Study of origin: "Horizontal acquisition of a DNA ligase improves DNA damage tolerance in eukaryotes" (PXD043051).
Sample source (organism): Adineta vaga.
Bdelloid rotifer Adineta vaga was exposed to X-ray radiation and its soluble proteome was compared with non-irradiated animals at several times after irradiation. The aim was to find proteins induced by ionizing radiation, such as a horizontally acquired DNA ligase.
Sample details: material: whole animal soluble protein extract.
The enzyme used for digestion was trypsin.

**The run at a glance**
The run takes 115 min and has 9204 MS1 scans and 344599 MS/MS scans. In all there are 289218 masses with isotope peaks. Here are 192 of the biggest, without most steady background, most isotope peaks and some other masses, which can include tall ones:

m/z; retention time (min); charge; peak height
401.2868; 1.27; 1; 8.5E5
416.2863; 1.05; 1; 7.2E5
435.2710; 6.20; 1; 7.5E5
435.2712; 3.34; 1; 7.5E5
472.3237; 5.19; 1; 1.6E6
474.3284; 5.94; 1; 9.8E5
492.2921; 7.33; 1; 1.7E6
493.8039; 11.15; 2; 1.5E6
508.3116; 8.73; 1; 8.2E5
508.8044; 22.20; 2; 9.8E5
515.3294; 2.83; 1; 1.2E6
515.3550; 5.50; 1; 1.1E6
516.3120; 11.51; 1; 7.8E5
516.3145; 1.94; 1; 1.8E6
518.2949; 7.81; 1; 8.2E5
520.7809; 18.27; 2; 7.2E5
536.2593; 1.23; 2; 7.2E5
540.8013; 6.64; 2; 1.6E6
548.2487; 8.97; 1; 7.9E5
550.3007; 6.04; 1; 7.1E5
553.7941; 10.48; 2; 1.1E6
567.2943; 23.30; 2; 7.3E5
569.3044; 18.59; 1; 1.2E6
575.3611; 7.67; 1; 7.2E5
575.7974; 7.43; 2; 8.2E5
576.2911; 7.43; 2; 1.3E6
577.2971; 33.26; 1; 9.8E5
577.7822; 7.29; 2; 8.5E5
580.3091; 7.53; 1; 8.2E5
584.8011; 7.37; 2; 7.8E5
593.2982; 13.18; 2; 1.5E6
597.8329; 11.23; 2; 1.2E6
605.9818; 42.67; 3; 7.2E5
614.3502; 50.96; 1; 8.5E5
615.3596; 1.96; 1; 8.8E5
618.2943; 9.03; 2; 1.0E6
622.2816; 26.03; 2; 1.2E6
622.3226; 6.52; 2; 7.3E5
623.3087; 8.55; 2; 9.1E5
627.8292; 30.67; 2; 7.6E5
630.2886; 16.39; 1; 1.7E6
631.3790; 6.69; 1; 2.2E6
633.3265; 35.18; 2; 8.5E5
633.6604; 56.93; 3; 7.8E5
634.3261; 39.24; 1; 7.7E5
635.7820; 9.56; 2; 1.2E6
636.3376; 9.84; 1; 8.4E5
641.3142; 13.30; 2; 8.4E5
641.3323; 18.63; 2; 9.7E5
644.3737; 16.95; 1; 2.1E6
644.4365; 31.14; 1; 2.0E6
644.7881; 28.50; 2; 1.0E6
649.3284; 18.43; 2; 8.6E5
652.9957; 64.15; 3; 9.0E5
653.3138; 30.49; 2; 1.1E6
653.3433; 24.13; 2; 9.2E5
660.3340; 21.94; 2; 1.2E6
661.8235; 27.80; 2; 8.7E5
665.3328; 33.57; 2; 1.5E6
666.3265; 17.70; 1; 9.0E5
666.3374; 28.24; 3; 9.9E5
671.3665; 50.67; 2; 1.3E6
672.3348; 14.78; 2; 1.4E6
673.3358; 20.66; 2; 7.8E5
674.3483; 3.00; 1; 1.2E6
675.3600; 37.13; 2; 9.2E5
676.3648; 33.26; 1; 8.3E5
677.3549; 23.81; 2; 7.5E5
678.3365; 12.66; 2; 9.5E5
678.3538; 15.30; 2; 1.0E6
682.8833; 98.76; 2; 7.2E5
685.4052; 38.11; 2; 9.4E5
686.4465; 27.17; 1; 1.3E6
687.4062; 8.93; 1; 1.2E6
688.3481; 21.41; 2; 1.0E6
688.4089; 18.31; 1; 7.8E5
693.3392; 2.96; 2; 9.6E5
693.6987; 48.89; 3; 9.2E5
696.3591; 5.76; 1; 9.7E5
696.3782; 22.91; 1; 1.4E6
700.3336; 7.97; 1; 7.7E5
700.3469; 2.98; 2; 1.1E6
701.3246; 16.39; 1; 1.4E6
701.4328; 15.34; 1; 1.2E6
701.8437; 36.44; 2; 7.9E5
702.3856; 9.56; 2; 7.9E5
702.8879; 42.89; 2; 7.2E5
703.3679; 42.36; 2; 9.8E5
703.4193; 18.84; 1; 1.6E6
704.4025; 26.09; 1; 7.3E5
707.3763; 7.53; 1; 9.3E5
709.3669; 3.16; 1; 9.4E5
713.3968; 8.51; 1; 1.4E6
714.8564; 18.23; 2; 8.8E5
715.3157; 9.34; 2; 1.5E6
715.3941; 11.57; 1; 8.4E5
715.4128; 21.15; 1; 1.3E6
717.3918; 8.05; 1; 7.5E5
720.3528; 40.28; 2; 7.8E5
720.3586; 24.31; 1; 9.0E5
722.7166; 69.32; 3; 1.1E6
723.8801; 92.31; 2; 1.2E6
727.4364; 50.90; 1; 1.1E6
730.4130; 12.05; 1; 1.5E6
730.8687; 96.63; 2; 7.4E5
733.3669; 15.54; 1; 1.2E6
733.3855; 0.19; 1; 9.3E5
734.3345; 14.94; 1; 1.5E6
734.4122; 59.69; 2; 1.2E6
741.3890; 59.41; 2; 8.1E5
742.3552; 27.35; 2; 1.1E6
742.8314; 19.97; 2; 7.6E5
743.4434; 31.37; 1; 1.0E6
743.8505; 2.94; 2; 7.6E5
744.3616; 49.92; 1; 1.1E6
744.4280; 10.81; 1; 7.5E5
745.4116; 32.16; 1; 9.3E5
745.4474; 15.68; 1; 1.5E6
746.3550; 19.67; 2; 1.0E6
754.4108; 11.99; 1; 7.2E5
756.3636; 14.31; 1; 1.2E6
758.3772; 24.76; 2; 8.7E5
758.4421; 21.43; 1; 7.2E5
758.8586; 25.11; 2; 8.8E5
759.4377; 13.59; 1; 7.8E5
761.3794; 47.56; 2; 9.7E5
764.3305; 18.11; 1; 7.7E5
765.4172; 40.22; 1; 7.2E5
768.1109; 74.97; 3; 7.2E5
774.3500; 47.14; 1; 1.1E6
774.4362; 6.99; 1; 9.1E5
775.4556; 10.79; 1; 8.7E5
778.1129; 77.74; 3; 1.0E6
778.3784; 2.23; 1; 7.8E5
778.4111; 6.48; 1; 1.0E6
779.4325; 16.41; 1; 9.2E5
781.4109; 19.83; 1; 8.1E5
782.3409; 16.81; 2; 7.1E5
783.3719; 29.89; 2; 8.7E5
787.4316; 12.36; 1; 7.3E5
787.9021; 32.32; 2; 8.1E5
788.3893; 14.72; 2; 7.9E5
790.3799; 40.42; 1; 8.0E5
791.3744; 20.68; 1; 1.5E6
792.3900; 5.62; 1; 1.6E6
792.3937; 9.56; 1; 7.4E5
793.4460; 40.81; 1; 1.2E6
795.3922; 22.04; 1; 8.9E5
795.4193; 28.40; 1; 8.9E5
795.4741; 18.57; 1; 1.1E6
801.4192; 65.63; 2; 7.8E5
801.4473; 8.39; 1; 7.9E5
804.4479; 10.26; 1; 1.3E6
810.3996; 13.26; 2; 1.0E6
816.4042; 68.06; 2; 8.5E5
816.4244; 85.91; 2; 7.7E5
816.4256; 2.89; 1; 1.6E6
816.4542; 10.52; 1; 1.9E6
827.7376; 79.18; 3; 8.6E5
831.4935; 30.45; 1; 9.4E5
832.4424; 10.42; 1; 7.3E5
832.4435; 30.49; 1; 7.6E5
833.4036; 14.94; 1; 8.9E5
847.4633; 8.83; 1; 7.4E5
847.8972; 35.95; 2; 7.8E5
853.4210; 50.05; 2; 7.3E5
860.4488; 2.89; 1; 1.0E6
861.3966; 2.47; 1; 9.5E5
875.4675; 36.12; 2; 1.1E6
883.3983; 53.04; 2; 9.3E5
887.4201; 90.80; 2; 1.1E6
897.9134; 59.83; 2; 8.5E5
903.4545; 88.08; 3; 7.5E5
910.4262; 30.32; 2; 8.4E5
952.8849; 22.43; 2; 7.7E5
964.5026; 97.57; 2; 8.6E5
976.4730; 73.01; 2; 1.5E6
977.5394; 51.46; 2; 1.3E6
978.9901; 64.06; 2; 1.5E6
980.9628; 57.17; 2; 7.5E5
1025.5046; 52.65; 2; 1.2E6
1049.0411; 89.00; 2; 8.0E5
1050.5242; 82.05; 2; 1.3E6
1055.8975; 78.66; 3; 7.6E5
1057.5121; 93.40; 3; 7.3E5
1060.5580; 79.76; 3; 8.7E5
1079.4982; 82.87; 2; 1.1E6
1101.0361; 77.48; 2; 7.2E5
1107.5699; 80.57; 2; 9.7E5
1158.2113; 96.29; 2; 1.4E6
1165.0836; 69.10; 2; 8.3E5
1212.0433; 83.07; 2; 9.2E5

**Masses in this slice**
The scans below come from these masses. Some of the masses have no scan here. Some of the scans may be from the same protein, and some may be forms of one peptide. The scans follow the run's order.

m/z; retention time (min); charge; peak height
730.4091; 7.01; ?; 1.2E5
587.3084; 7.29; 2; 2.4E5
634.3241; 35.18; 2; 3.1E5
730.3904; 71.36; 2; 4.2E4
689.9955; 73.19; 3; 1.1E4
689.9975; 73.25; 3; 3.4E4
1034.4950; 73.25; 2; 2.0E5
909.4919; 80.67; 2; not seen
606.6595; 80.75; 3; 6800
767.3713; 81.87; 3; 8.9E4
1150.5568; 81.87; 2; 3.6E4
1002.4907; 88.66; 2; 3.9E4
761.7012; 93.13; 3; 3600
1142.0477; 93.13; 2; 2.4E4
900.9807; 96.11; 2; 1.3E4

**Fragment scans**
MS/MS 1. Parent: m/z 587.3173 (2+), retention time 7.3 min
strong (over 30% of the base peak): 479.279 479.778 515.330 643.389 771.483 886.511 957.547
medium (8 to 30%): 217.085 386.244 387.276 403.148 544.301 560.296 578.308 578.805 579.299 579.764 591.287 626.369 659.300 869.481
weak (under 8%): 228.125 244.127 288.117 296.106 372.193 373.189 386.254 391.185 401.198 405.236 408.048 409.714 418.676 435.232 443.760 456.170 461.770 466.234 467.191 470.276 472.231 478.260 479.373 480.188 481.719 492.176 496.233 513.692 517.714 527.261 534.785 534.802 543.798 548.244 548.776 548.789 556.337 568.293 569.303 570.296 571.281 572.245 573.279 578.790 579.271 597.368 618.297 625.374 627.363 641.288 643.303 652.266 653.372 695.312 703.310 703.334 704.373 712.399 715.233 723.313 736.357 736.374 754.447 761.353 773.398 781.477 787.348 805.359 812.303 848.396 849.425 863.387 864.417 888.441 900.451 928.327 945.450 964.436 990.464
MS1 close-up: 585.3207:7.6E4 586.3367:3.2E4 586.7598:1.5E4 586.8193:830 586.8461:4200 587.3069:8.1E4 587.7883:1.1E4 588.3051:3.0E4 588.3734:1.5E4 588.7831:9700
Assigned peaks: none made
Possible peptides: none found

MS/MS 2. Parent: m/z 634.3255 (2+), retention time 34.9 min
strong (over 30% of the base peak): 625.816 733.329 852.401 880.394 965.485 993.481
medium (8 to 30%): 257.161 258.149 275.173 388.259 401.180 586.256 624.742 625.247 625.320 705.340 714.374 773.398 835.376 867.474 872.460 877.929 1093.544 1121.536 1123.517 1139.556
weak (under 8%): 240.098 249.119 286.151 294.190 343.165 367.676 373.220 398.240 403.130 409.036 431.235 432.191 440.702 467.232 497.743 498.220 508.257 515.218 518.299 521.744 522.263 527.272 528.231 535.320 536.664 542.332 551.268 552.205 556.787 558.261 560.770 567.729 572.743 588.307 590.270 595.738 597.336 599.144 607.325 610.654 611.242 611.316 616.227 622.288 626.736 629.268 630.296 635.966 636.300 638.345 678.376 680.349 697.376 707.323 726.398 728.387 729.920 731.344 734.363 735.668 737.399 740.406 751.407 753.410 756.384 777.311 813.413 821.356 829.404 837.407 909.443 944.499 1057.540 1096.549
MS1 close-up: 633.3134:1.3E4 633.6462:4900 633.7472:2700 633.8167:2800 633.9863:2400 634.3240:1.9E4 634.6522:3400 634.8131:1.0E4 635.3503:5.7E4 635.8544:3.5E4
Assigned peaks:
275.173,y2
388.259,y3
535.320,y4
867.474,y8
286.151,b2
401.180,b3
515.218,b5
586.256,b6
733.329,b7
880.394,b8
440.702,b8(2+)
993.481,b9
1121.536,b10
257.161,y2-18
258.149,y2-17
518.299,y4-17
965.485,y9-17
1093.544,y10-18
432.191,b8-17(2+)
558.261,a6
852.401,a8
625.320,parent-18(2+)
625.816,parent-17(2+)
Possible peptides:
1) REDGGAFFLQK (prob. 99%)

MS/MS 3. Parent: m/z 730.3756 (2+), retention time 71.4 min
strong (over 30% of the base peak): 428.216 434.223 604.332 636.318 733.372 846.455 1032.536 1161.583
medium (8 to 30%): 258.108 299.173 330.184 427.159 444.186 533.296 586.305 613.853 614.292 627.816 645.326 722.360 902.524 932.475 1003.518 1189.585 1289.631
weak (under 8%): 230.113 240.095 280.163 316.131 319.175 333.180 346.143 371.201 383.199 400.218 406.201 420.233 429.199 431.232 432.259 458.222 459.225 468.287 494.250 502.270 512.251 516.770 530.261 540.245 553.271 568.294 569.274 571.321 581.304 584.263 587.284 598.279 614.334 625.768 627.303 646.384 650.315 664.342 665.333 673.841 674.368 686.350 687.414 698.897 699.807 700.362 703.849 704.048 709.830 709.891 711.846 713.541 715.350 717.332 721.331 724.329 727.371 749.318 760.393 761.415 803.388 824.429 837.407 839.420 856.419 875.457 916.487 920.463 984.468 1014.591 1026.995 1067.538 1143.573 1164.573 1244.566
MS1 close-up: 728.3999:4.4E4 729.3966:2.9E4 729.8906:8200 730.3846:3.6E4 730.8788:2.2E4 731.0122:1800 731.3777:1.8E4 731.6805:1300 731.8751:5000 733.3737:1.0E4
Assigned peaks:
333.180,y3
434.223,y4
533.296,y5
604.332,y6
733.372,y7
846.455,y8
1032.536,y9
516.770,y9(2+)
1161.583,y10
581.304,y10(2+)
614.292,b5
856.419,b7
715.350,y7-18
1143.573,y10-18
686.350,y12-17(2+)
839.420,b7-17
316.131,internal EW
Possible peptides:
1) AAREWIEAVTGEK (prob. 90%)

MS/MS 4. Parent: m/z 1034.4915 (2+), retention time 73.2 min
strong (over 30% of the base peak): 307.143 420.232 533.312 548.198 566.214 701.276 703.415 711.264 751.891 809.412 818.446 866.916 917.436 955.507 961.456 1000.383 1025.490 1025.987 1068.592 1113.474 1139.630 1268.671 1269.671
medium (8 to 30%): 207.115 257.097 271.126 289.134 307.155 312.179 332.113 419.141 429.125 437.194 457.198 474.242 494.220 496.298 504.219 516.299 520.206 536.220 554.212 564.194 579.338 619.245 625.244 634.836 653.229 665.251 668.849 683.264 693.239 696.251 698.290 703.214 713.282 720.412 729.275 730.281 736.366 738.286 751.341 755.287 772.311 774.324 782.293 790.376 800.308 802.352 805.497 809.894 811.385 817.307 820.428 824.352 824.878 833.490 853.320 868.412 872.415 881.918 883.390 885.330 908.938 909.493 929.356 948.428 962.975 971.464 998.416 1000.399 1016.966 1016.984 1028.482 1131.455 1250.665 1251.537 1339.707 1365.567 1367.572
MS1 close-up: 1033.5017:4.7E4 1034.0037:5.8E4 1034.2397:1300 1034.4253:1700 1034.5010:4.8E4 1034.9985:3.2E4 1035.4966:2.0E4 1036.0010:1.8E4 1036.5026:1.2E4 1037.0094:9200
Assigned peaks: none made
Possible peptides: not identified

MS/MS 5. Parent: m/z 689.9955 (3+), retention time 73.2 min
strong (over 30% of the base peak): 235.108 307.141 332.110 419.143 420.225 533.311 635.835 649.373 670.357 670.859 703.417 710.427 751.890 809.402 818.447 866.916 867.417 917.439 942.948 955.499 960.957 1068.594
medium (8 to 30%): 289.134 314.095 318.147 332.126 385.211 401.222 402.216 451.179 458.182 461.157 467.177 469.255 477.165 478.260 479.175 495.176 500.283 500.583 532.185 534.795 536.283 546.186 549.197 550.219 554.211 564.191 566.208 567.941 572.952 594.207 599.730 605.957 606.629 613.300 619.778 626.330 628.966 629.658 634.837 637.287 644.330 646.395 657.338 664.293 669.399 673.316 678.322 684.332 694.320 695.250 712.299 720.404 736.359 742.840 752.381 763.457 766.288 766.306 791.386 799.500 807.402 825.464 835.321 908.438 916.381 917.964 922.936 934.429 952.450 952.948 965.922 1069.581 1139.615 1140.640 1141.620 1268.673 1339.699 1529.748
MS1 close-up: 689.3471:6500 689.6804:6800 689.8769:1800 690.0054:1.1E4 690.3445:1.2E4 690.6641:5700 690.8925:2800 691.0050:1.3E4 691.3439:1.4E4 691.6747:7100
Assigned peaks: none made
Possible peptides: unknown

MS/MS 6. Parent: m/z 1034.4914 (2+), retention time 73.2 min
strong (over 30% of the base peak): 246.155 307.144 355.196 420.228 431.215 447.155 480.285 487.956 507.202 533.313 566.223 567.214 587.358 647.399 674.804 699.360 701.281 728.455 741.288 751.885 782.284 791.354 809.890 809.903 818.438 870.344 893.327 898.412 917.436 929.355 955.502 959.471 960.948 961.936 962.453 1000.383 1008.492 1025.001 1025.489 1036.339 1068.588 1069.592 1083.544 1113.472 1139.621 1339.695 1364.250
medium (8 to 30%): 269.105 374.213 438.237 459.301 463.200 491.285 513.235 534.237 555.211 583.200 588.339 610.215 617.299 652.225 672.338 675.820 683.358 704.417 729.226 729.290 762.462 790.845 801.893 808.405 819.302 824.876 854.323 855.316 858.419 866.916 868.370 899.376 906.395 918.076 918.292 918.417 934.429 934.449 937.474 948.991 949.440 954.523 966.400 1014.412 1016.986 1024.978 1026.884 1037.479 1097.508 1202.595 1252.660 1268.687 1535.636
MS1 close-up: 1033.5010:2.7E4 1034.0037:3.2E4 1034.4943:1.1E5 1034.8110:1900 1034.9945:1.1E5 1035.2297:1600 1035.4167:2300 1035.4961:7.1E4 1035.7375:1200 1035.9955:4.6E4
Assigned peaks: none made
Possible peptides: unidentified

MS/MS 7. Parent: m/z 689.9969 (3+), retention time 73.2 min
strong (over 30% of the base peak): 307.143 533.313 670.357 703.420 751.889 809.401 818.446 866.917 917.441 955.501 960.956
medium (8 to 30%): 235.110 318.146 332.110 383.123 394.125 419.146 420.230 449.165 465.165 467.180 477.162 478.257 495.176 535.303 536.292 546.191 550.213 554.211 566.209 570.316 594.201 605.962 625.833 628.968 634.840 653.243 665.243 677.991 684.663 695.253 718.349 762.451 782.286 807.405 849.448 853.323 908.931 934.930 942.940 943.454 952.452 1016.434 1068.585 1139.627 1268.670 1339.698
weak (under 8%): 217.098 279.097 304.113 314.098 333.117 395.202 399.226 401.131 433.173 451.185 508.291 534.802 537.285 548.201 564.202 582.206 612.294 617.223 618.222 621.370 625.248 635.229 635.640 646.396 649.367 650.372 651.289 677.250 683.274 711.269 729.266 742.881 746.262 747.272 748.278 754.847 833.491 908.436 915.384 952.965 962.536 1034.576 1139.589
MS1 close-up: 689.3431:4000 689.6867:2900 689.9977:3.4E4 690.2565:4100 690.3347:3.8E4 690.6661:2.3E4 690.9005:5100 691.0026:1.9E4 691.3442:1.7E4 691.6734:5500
Assigned peaks: none made
Possible peptides: unknown

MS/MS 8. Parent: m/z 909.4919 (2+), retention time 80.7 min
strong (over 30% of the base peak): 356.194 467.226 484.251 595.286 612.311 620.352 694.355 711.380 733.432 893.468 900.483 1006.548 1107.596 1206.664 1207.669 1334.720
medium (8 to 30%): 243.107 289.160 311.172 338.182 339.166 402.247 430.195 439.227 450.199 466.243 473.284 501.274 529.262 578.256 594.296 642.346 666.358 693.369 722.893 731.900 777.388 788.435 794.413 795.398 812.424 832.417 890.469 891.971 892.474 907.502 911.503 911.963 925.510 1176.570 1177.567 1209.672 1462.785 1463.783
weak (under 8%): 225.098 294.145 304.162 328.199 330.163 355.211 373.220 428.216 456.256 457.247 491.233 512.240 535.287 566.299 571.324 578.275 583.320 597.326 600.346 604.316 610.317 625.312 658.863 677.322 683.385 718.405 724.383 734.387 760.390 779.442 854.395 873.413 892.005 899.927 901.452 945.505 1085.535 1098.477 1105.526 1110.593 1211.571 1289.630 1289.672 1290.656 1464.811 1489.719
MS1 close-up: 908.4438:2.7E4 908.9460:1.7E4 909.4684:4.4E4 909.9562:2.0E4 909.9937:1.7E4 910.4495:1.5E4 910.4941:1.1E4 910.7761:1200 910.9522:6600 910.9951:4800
Assigned peaks:
289.160,y2
402.247,y3
473.284,y4
620.352,y5
733.432,y6
893.468,y7
1006.548,y8
1107.596,y9
1206.664,y10
1334.720,y11
1462.785,y12
731.900,y12(2+)
788.435,y13(2+)
243.107,b2
356.194,b3
484.251,b4
612.311,b5
711.380,b6
812.424,b7
925.510,b8
1085.535,b9
456.256,y4-17
658.863,y11-18(2+)
722.893,y12-18(2+)
779.442,y13-18(2+)
225.098,b2-18
338.182,b3-18
339.166,b3-17
466.243,b4-18
467.226,b4-17
594.296,b5-18
595.286,b5-17
693.369,b6-18
694.355,b6-17
794.413,b7-18
795.398,b7-17
907.502,b8-18
328.199,a3
683.385,a6
900.483,parent-18(2+)
1207.669,y10 13C
1463.783,y12 13C
Possible peptides:
1) QNIQQVTLC[Carbamidomethyl]IFALNR (prob. 99%)
Probable co-eluting peptide: TDVNVIAC[Carbamidomethyl]IGETLQER [z=2] - y2 304.162, b4 430.195, b5 529.262, b6 642.346, y7 832.417, b8 873.413, y8 945.505, y9 1105.526, y10 1176.570

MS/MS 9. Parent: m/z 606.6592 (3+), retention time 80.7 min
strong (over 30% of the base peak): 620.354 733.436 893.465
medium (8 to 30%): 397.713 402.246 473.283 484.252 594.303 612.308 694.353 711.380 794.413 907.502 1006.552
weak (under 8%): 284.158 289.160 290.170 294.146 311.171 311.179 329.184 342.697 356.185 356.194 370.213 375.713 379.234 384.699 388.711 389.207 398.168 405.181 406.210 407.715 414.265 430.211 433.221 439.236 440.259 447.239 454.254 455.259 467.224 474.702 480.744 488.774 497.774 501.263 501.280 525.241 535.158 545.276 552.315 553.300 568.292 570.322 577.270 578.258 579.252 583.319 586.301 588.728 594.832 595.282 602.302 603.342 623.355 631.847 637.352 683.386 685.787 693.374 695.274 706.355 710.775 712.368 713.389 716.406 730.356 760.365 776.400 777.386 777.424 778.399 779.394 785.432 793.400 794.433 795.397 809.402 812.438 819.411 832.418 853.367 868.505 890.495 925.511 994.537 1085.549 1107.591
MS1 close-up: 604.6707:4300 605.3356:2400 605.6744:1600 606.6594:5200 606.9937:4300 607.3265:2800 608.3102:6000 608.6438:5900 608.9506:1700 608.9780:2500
Same neutral mass as scan 8, in a different charge state and at about the same time. Recurring here: scan 8's y2, y3, y4, y5, y6, y7, y8 and y9.
Assigned peaks:
289.160,y2
402.246,y3
473.283,y4
620.354,y5
733.436,y6
893.465,y7
447.239,y7(2+)
1006.552,y8
1107.591,y9
356.194,b3
484.252,b4
612.308,b5
711.380,b6
812.438,b7
925.511,b8
1085.549,b9
716.406,y6-17
594.832,y10-18(2+)
467.224,b4-17
594.303,b5-18
595.282,b5-17
693.374,b6-18
694.353,b6-17
794.413,b7-18
795.397,b7-17
907.502,b8-18
683.386,a6
311.171,internal QVT-18
329.184,internal QVT
Possible peptides:
1) QNIQQVTLC[Carbamidomethyl]IFALNR (prob. 99%)

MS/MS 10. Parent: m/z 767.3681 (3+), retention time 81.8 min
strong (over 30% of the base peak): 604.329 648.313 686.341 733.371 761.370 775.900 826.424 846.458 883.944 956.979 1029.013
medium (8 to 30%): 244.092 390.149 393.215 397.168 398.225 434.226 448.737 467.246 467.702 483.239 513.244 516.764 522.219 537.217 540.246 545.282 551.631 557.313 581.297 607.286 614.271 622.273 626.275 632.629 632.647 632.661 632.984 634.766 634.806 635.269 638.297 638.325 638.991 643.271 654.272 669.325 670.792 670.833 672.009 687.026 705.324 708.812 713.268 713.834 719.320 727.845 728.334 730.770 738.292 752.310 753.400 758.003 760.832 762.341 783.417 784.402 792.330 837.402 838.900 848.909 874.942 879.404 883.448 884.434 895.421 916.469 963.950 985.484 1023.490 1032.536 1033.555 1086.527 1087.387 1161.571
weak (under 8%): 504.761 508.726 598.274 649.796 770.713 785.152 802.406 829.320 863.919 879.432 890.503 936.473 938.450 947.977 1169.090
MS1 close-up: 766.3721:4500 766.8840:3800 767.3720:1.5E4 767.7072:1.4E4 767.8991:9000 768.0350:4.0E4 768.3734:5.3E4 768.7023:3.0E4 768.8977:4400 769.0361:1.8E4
Relative to scan 3, this peptide measures about 840.35 Da heavier. The peaks in common include that scan's y4, y6, y7, y8, y9, y9(2+), y10 and y10(2+).
Assigned peaks:
434.226,y4
604.329,y6
733.371,y7
846.458,y8
1032.536,y9
516.764,y9(2+)
1161.571,y10
581.297,y10(2+)
1029.013,y18(2+)
1086.527,y19(2+)
244.092,b2
713.268,b6
634.806,b11(2+)
727.845,b12(2+)
848.909,b14(2+)
884.434,b15(2+)
686.341,y12-17(2+)
626.275,b11-17(2+)
719.320,b12-17(2+)
761.370,parent-18(3+)
Possible peptides:
1) QDPEQDKAAREWIEAVTGEK (prob. 90%)

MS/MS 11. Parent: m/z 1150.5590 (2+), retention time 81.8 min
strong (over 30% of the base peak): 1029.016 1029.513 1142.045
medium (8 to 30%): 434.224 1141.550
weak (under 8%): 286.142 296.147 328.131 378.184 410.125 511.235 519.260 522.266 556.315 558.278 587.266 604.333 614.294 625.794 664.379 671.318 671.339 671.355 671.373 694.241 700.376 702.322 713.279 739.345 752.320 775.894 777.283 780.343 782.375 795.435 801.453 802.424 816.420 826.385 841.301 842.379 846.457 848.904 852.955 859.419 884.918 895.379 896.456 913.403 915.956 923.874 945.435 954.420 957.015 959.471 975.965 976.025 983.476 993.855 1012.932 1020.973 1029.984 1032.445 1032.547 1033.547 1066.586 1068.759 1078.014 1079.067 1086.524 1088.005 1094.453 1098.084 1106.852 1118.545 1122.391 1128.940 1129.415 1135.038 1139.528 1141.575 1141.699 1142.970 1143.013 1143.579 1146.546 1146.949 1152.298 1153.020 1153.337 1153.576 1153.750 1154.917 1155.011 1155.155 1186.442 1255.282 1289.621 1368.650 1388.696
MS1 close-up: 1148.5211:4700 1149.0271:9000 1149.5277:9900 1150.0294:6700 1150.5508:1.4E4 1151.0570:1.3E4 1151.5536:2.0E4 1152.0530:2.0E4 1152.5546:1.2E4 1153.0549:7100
Same neutral mass as scan 10, in a different charge state and at about the same time. The peaks in common include that scan's b6, b14(2+), y4, y6, y8, y9, y18(2+) and y19(2+).
Assigned peaks:
434.224,y4
604.333,y6
846.457,y8
1032.547,y9
1388.696,y12
915.956,y16(2+)
1029.016,y18(2+)
1086.524,y19(2+)
713.279,b6
1139.528,b10
848.904,b14(2+)
1143.579,y10-18
1078.014,y19-17(2+)
895.379,b8-17
625.794,b11-18(2+)
975.965,b17-17(2+)
1141.550,parent-18(2+)
1142.045,parent-17(2+)
1029.513,y18(2+) 13C
Possible peptides:
1) QDPEQDKAAREWIEAVTGEK (prob. 98%)

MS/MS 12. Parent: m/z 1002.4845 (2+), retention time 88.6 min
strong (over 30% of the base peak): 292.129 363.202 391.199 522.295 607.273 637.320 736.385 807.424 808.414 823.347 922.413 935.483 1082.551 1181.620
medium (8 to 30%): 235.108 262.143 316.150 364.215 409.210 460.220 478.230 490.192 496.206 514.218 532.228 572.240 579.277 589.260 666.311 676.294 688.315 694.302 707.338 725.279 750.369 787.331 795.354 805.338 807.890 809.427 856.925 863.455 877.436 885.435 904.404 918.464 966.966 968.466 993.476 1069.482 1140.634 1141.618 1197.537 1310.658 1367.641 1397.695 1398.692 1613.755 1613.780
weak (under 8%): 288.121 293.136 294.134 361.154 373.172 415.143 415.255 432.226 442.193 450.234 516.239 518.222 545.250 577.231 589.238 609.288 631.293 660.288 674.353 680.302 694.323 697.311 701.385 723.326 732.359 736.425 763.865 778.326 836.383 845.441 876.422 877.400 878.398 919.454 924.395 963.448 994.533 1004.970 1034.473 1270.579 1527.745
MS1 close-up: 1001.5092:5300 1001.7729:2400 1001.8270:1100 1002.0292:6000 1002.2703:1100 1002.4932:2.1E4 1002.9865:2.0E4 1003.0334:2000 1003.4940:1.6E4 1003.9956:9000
Assigned peaks:
262.143,y2
409.210,y3
522.295,y4
637.320,y5
736.385,y6
807.424,y7
935.483,y8
1082.551,y9
1181.620,y10
1310.658,y11
1397.695,y12
763.865,y13(2+)
1613.780,y14
856.925,y15(2+)
885.435,y16(2+)
966.966,y17(2+)
235.108,b2
292.129,b3
391.199,b4
478.230,b5
607.273,b6
694.302,b7
823.347,b8
922.413,b9
1069.482,b10
1197.537,b11
1367.641,b13
918.464,y8-17
876.422,y16-18(2+)
460.220,b5-18
589.260,b6-18
676.294,b7-18
805.338,b8-18
904.404,b9-18
363.202,a4
450.234,a5
579.277,a6
666.311,a7
795.354,a8
993.476,parent-18(2+)
316.150,internal VSE
373.172,internal GVSE
1398.692,y12 13C
Possible peptides:
1) AYGVSESEVFQAVDLFDK (prob. 99%)

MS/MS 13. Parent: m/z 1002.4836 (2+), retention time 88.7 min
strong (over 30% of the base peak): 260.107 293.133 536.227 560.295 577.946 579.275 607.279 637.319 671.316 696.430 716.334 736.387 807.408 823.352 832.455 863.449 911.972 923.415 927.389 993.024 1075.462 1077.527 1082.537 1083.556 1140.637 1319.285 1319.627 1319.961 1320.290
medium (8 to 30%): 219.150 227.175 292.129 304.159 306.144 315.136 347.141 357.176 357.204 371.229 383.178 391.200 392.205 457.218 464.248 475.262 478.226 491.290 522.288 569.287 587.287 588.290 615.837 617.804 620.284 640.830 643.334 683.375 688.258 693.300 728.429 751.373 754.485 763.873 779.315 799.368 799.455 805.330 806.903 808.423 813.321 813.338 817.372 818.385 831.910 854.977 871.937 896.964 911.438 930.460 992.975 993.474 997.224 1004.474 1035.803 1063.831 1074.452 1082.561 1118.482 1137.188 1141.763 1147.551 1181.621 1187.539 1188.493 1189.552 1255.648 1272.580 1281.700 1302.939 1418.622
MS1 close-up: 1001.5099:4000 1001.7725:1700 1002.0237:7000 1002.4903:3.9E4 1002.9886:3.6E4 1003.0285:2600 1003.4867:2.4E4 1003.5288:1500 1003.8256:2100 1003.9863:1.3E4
The same precursor as scan 12 and at about the same time. Shared peaks include scan 12's b6, b8, y4, y5, y6, y9, y10 and y13(2+).
Assigned peaks:
522.288,y4
637.319,y5
736.387,y6
1082.561,y9
1181.621,y10
763.873,y13(2+)
292.129,b3
391.200,b4
478.226,b5
607.279,b6
823.352,b8
620.284,y5-17
805.330,b8-18
579.275,a6
993.474,parent-18(2+)
Possible peptides:
1) AYGVSESEVFQAVDLFDK (prob. 90%)
Probable co-eluting peptide: MQLDVETLFNC[Carbamidomethyl]YDLDK [z=2] - b2 260.107, b5 587.287, b6 716.334, b7 817.372, y7 927.389, b8 930.460, y8 1074.452, b9 1077.527, y9 1187.539

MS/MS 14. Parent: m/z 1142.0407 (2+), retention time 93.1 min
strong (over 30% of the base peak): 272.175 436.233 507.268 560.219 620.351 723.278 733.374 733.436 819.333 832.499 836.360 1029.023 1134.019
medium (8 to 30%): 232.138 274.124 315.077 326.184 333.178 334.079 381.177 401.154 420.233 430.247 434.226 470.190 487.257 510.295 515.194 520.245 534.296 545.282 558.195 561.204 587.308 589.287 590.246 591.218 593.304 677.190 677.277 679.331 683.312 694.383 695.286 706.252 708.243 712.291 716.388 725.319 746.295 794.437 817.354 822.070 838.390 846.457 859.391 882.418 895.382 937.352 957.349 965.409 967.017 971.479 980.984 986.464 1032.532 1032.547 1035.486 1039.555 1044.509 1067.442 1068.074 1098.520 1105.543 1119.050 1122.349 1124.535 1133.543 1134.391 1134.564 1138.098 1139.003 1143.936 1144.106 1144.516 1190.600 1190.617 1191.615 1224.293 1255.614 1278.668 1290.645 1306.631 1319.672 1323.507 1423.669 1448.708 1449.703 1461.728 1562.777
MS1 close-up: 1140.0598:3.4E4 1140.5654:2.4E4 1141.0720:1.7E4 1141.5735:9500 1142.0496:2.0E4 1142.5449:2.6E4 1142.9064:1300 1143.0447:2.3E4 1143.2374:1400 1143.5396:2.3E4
Against scan 10, the neutral mass is about 17.02 Da lighter. Recurring here: that scan's y4, y7, y8, y9 and y18(2+).
Assigned peaks:
333.178,y3
434.226,y4
733.374,y7
846.457,y8
1032.532,y9
794.437,y14(2+)
1029.023,y18(2+)
895.382,b8
587.308,y6-17
1133.543,parent-17(2+)
Possible peptides:
1) [Gln->pyro-Glu]-QDPEQDKAAREWIEAVTGEK (prob. 90%)
Probable co-eluting peptide: DGC[Carbamidomethyl]LNYIEENDEVLIAGFGR [z=2] - y4 436.233, y5 507.268, b5 560.219, y6 620.351, b6 723.278, y7 733.436, b7 836.360, b8 965.409, y11 1190.617, y13 1448.708

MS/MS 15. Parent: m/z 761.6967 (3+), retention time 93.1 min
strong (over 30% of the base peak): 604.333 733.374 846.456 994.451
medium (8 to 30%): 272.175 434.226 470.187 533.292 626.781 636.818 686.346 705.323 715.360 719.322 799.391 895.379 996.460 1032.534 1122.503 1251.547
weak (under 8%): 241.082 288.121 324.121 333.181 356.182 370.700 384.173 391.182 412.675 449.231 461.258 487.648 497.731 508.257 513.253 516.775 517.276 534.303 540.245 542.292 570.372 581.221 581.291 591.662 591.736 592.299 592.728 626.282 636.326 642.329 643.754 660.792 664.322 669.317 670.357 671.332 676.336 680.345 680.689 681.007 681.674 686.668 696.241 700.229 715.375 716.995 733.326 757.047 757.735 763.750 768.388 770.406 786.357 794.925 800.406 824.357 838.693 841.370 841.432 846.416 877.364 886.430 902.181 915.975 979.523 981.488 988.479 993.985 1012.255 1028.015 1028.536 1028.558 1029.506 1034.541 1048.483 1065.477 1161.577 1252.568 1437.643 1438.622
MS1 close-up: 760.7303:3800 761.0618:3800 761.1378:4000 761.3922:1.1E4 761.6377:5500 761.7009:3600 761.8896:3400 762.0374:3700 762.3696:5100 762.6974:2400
The same neutral mass as scan 14, in a different charge state and at about the same time. Shared peaks include scan 14's b8, y3, y4, y7, y8 and y9.
Assigned peaks:
333.181,y3
434.226,y4
533.292,y5
604.333,y6
733.374,y7
846.456,y8
1032.534,y9
516.775,y9(2+)
1161.577,y10
581.291,y10(2+)
915.975,y16(2+)
324.121,b3
581.221,b5
696.241,b6
824.357,b7
412.675,b7(2+)
895.379,b8
1122.503,b10
1251.547,b11
626.282,b11(2+)
1437.643,b12
719.322,b12(2+)
715.360,y7-18
508.257,y9-17(2+)
686.346,y12-17(2+)
877.364,b8-18
288.121,internal TGE
470.187,internal DPEQ
669.317,internal PEQDKA
517.276,y9(2+) 13C
Possible peptides:
1) [Gln->pyro-Glu]-QDPEQDKAAREWIEAVTGEK (prob. 99%)

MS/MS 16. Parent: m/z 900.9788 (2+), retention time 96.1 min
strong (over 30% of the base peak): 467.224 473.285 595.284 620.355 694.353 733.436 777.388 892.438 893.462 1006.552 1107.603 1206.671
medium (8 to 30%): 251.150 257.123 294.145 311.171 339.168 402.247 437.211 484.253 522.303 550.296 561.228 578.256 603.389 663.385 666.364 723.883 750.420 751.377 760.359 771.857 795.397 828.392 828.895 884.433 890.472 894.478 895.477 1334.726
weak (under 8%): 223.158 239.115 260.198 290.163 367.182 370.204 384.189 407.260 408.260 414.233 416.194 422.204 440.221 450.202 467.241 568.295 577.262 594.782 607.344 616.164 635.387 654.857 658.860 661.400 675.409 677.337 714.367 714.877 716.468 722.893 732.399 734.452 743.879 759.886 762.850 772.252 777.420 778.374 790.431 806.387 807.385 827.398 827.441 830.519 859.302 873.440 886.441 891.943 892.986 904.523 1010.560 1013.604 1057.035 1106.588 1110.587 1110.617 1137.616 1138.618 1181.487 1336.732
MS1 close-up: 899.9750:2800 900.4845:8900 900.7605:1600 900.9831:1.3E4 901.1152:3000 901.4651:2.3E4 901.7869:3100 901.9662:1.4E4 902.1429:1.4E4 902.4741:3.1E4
Against scan 9, this peptide measures about 17.01 Da lighter. Recurring here: scan 9's y3, y4, y5, y6, y7, y8 and y9. Shifted by that mass: scan 9's b5 to 595.284, b6 to 694.353.
Assigned peaks:
402.247,y3
473.285,y4
620.355,y5
733.436,y6
893.462,y7
1006.552,y8
1107.603,y9
1206.671,y10
1334.726,y11
339.168,b3
467.224,b4
595.284,b5
694.353,b6
795.397,b7
658.860,y11-18(2+)
722.893,y12-18(2+)
450.202,b4-17
578.256,b5-17
777.388,b7-18
778.374,b7-17
890.472,b8-18
311.171,a3
257.123,internal QQ
484.253,internal NIQQ
Possible peptides:
1) [Gln->pyro-Glu]-QNIQQVTLC[Carbamidomethyl]IFALNR (prob. 99%)

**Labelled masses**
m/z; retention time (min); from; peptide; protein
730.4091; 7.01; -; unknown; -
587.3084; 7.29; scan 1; unknown; -
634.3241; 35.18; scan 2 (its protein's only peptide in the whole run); REDGGAFFLQK; Shisa N-terminal domain-containing protein (A0A814UBW8) (rests on one peptide)
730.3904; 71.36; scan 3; AAREWIEAVTGEK; Calponin-homology (CH) domain-containing protein (A0A814NJ79)
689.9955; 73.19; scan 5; unknown; -
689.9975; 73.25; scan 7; unknown; -
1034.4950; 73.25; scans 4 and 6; unknown; -
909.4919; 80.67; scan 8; QNIQQVTLC[Carbamidomethyl]IFALNR; Calponin-homology (CH) domain-containing protein (A0A814NJ79)
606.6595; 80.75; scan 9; QNIQQVTLC[Carbamidomethyl]IFALNR; Calponin-homology (CH) domain-containing protein (A0A814NJ79)
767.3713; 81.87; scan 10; QDPEQDKAAREWIEAVTGEK; Calponin-homology (CH) domain-containing protein (A0A814NJ79)
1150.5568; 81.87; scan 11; QDPEQDKAAREWIEAVTGEK; Calponin-homology (CH) domain-containing protein (A0A814NJ79)
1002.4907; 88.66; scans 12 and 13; AYGVSESEVFQAVDLFDK; Calponin-homology (CH) domain-containing protein (A0A814NJ79)
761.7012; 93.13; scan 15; [Gln->pyro-Glu]-QDPEQDKAAREWIEAVTGEK; Calponin-homology (CH) domain-containing protein (A0A814NJ79)
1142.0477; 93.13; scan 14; [Gln->pyro-Glu]-QDPEQDKAAREWIEAVTGEK; Calponin-homology (CH) domain-containing protein (A0A814NJ79)
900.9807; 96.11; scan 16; [Gln->pyro-Glu]-QNIQQVTLC[Carbamidomethyl]IFALNR; Calponin-homology (CH) domain-containing protein (A0A814NJ79)

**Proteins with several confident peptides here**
- Scans 3, 8, 9, 10, 11, 12, 13, 14, 15 and 16: 4 peptides of Calponin-homology (CH) domain-containing protein (EDS130_LOCUS19563, A0A814NJ79, Adineta ricciae). These scans cover residues 15-34 and 87-119 of its 141 residues.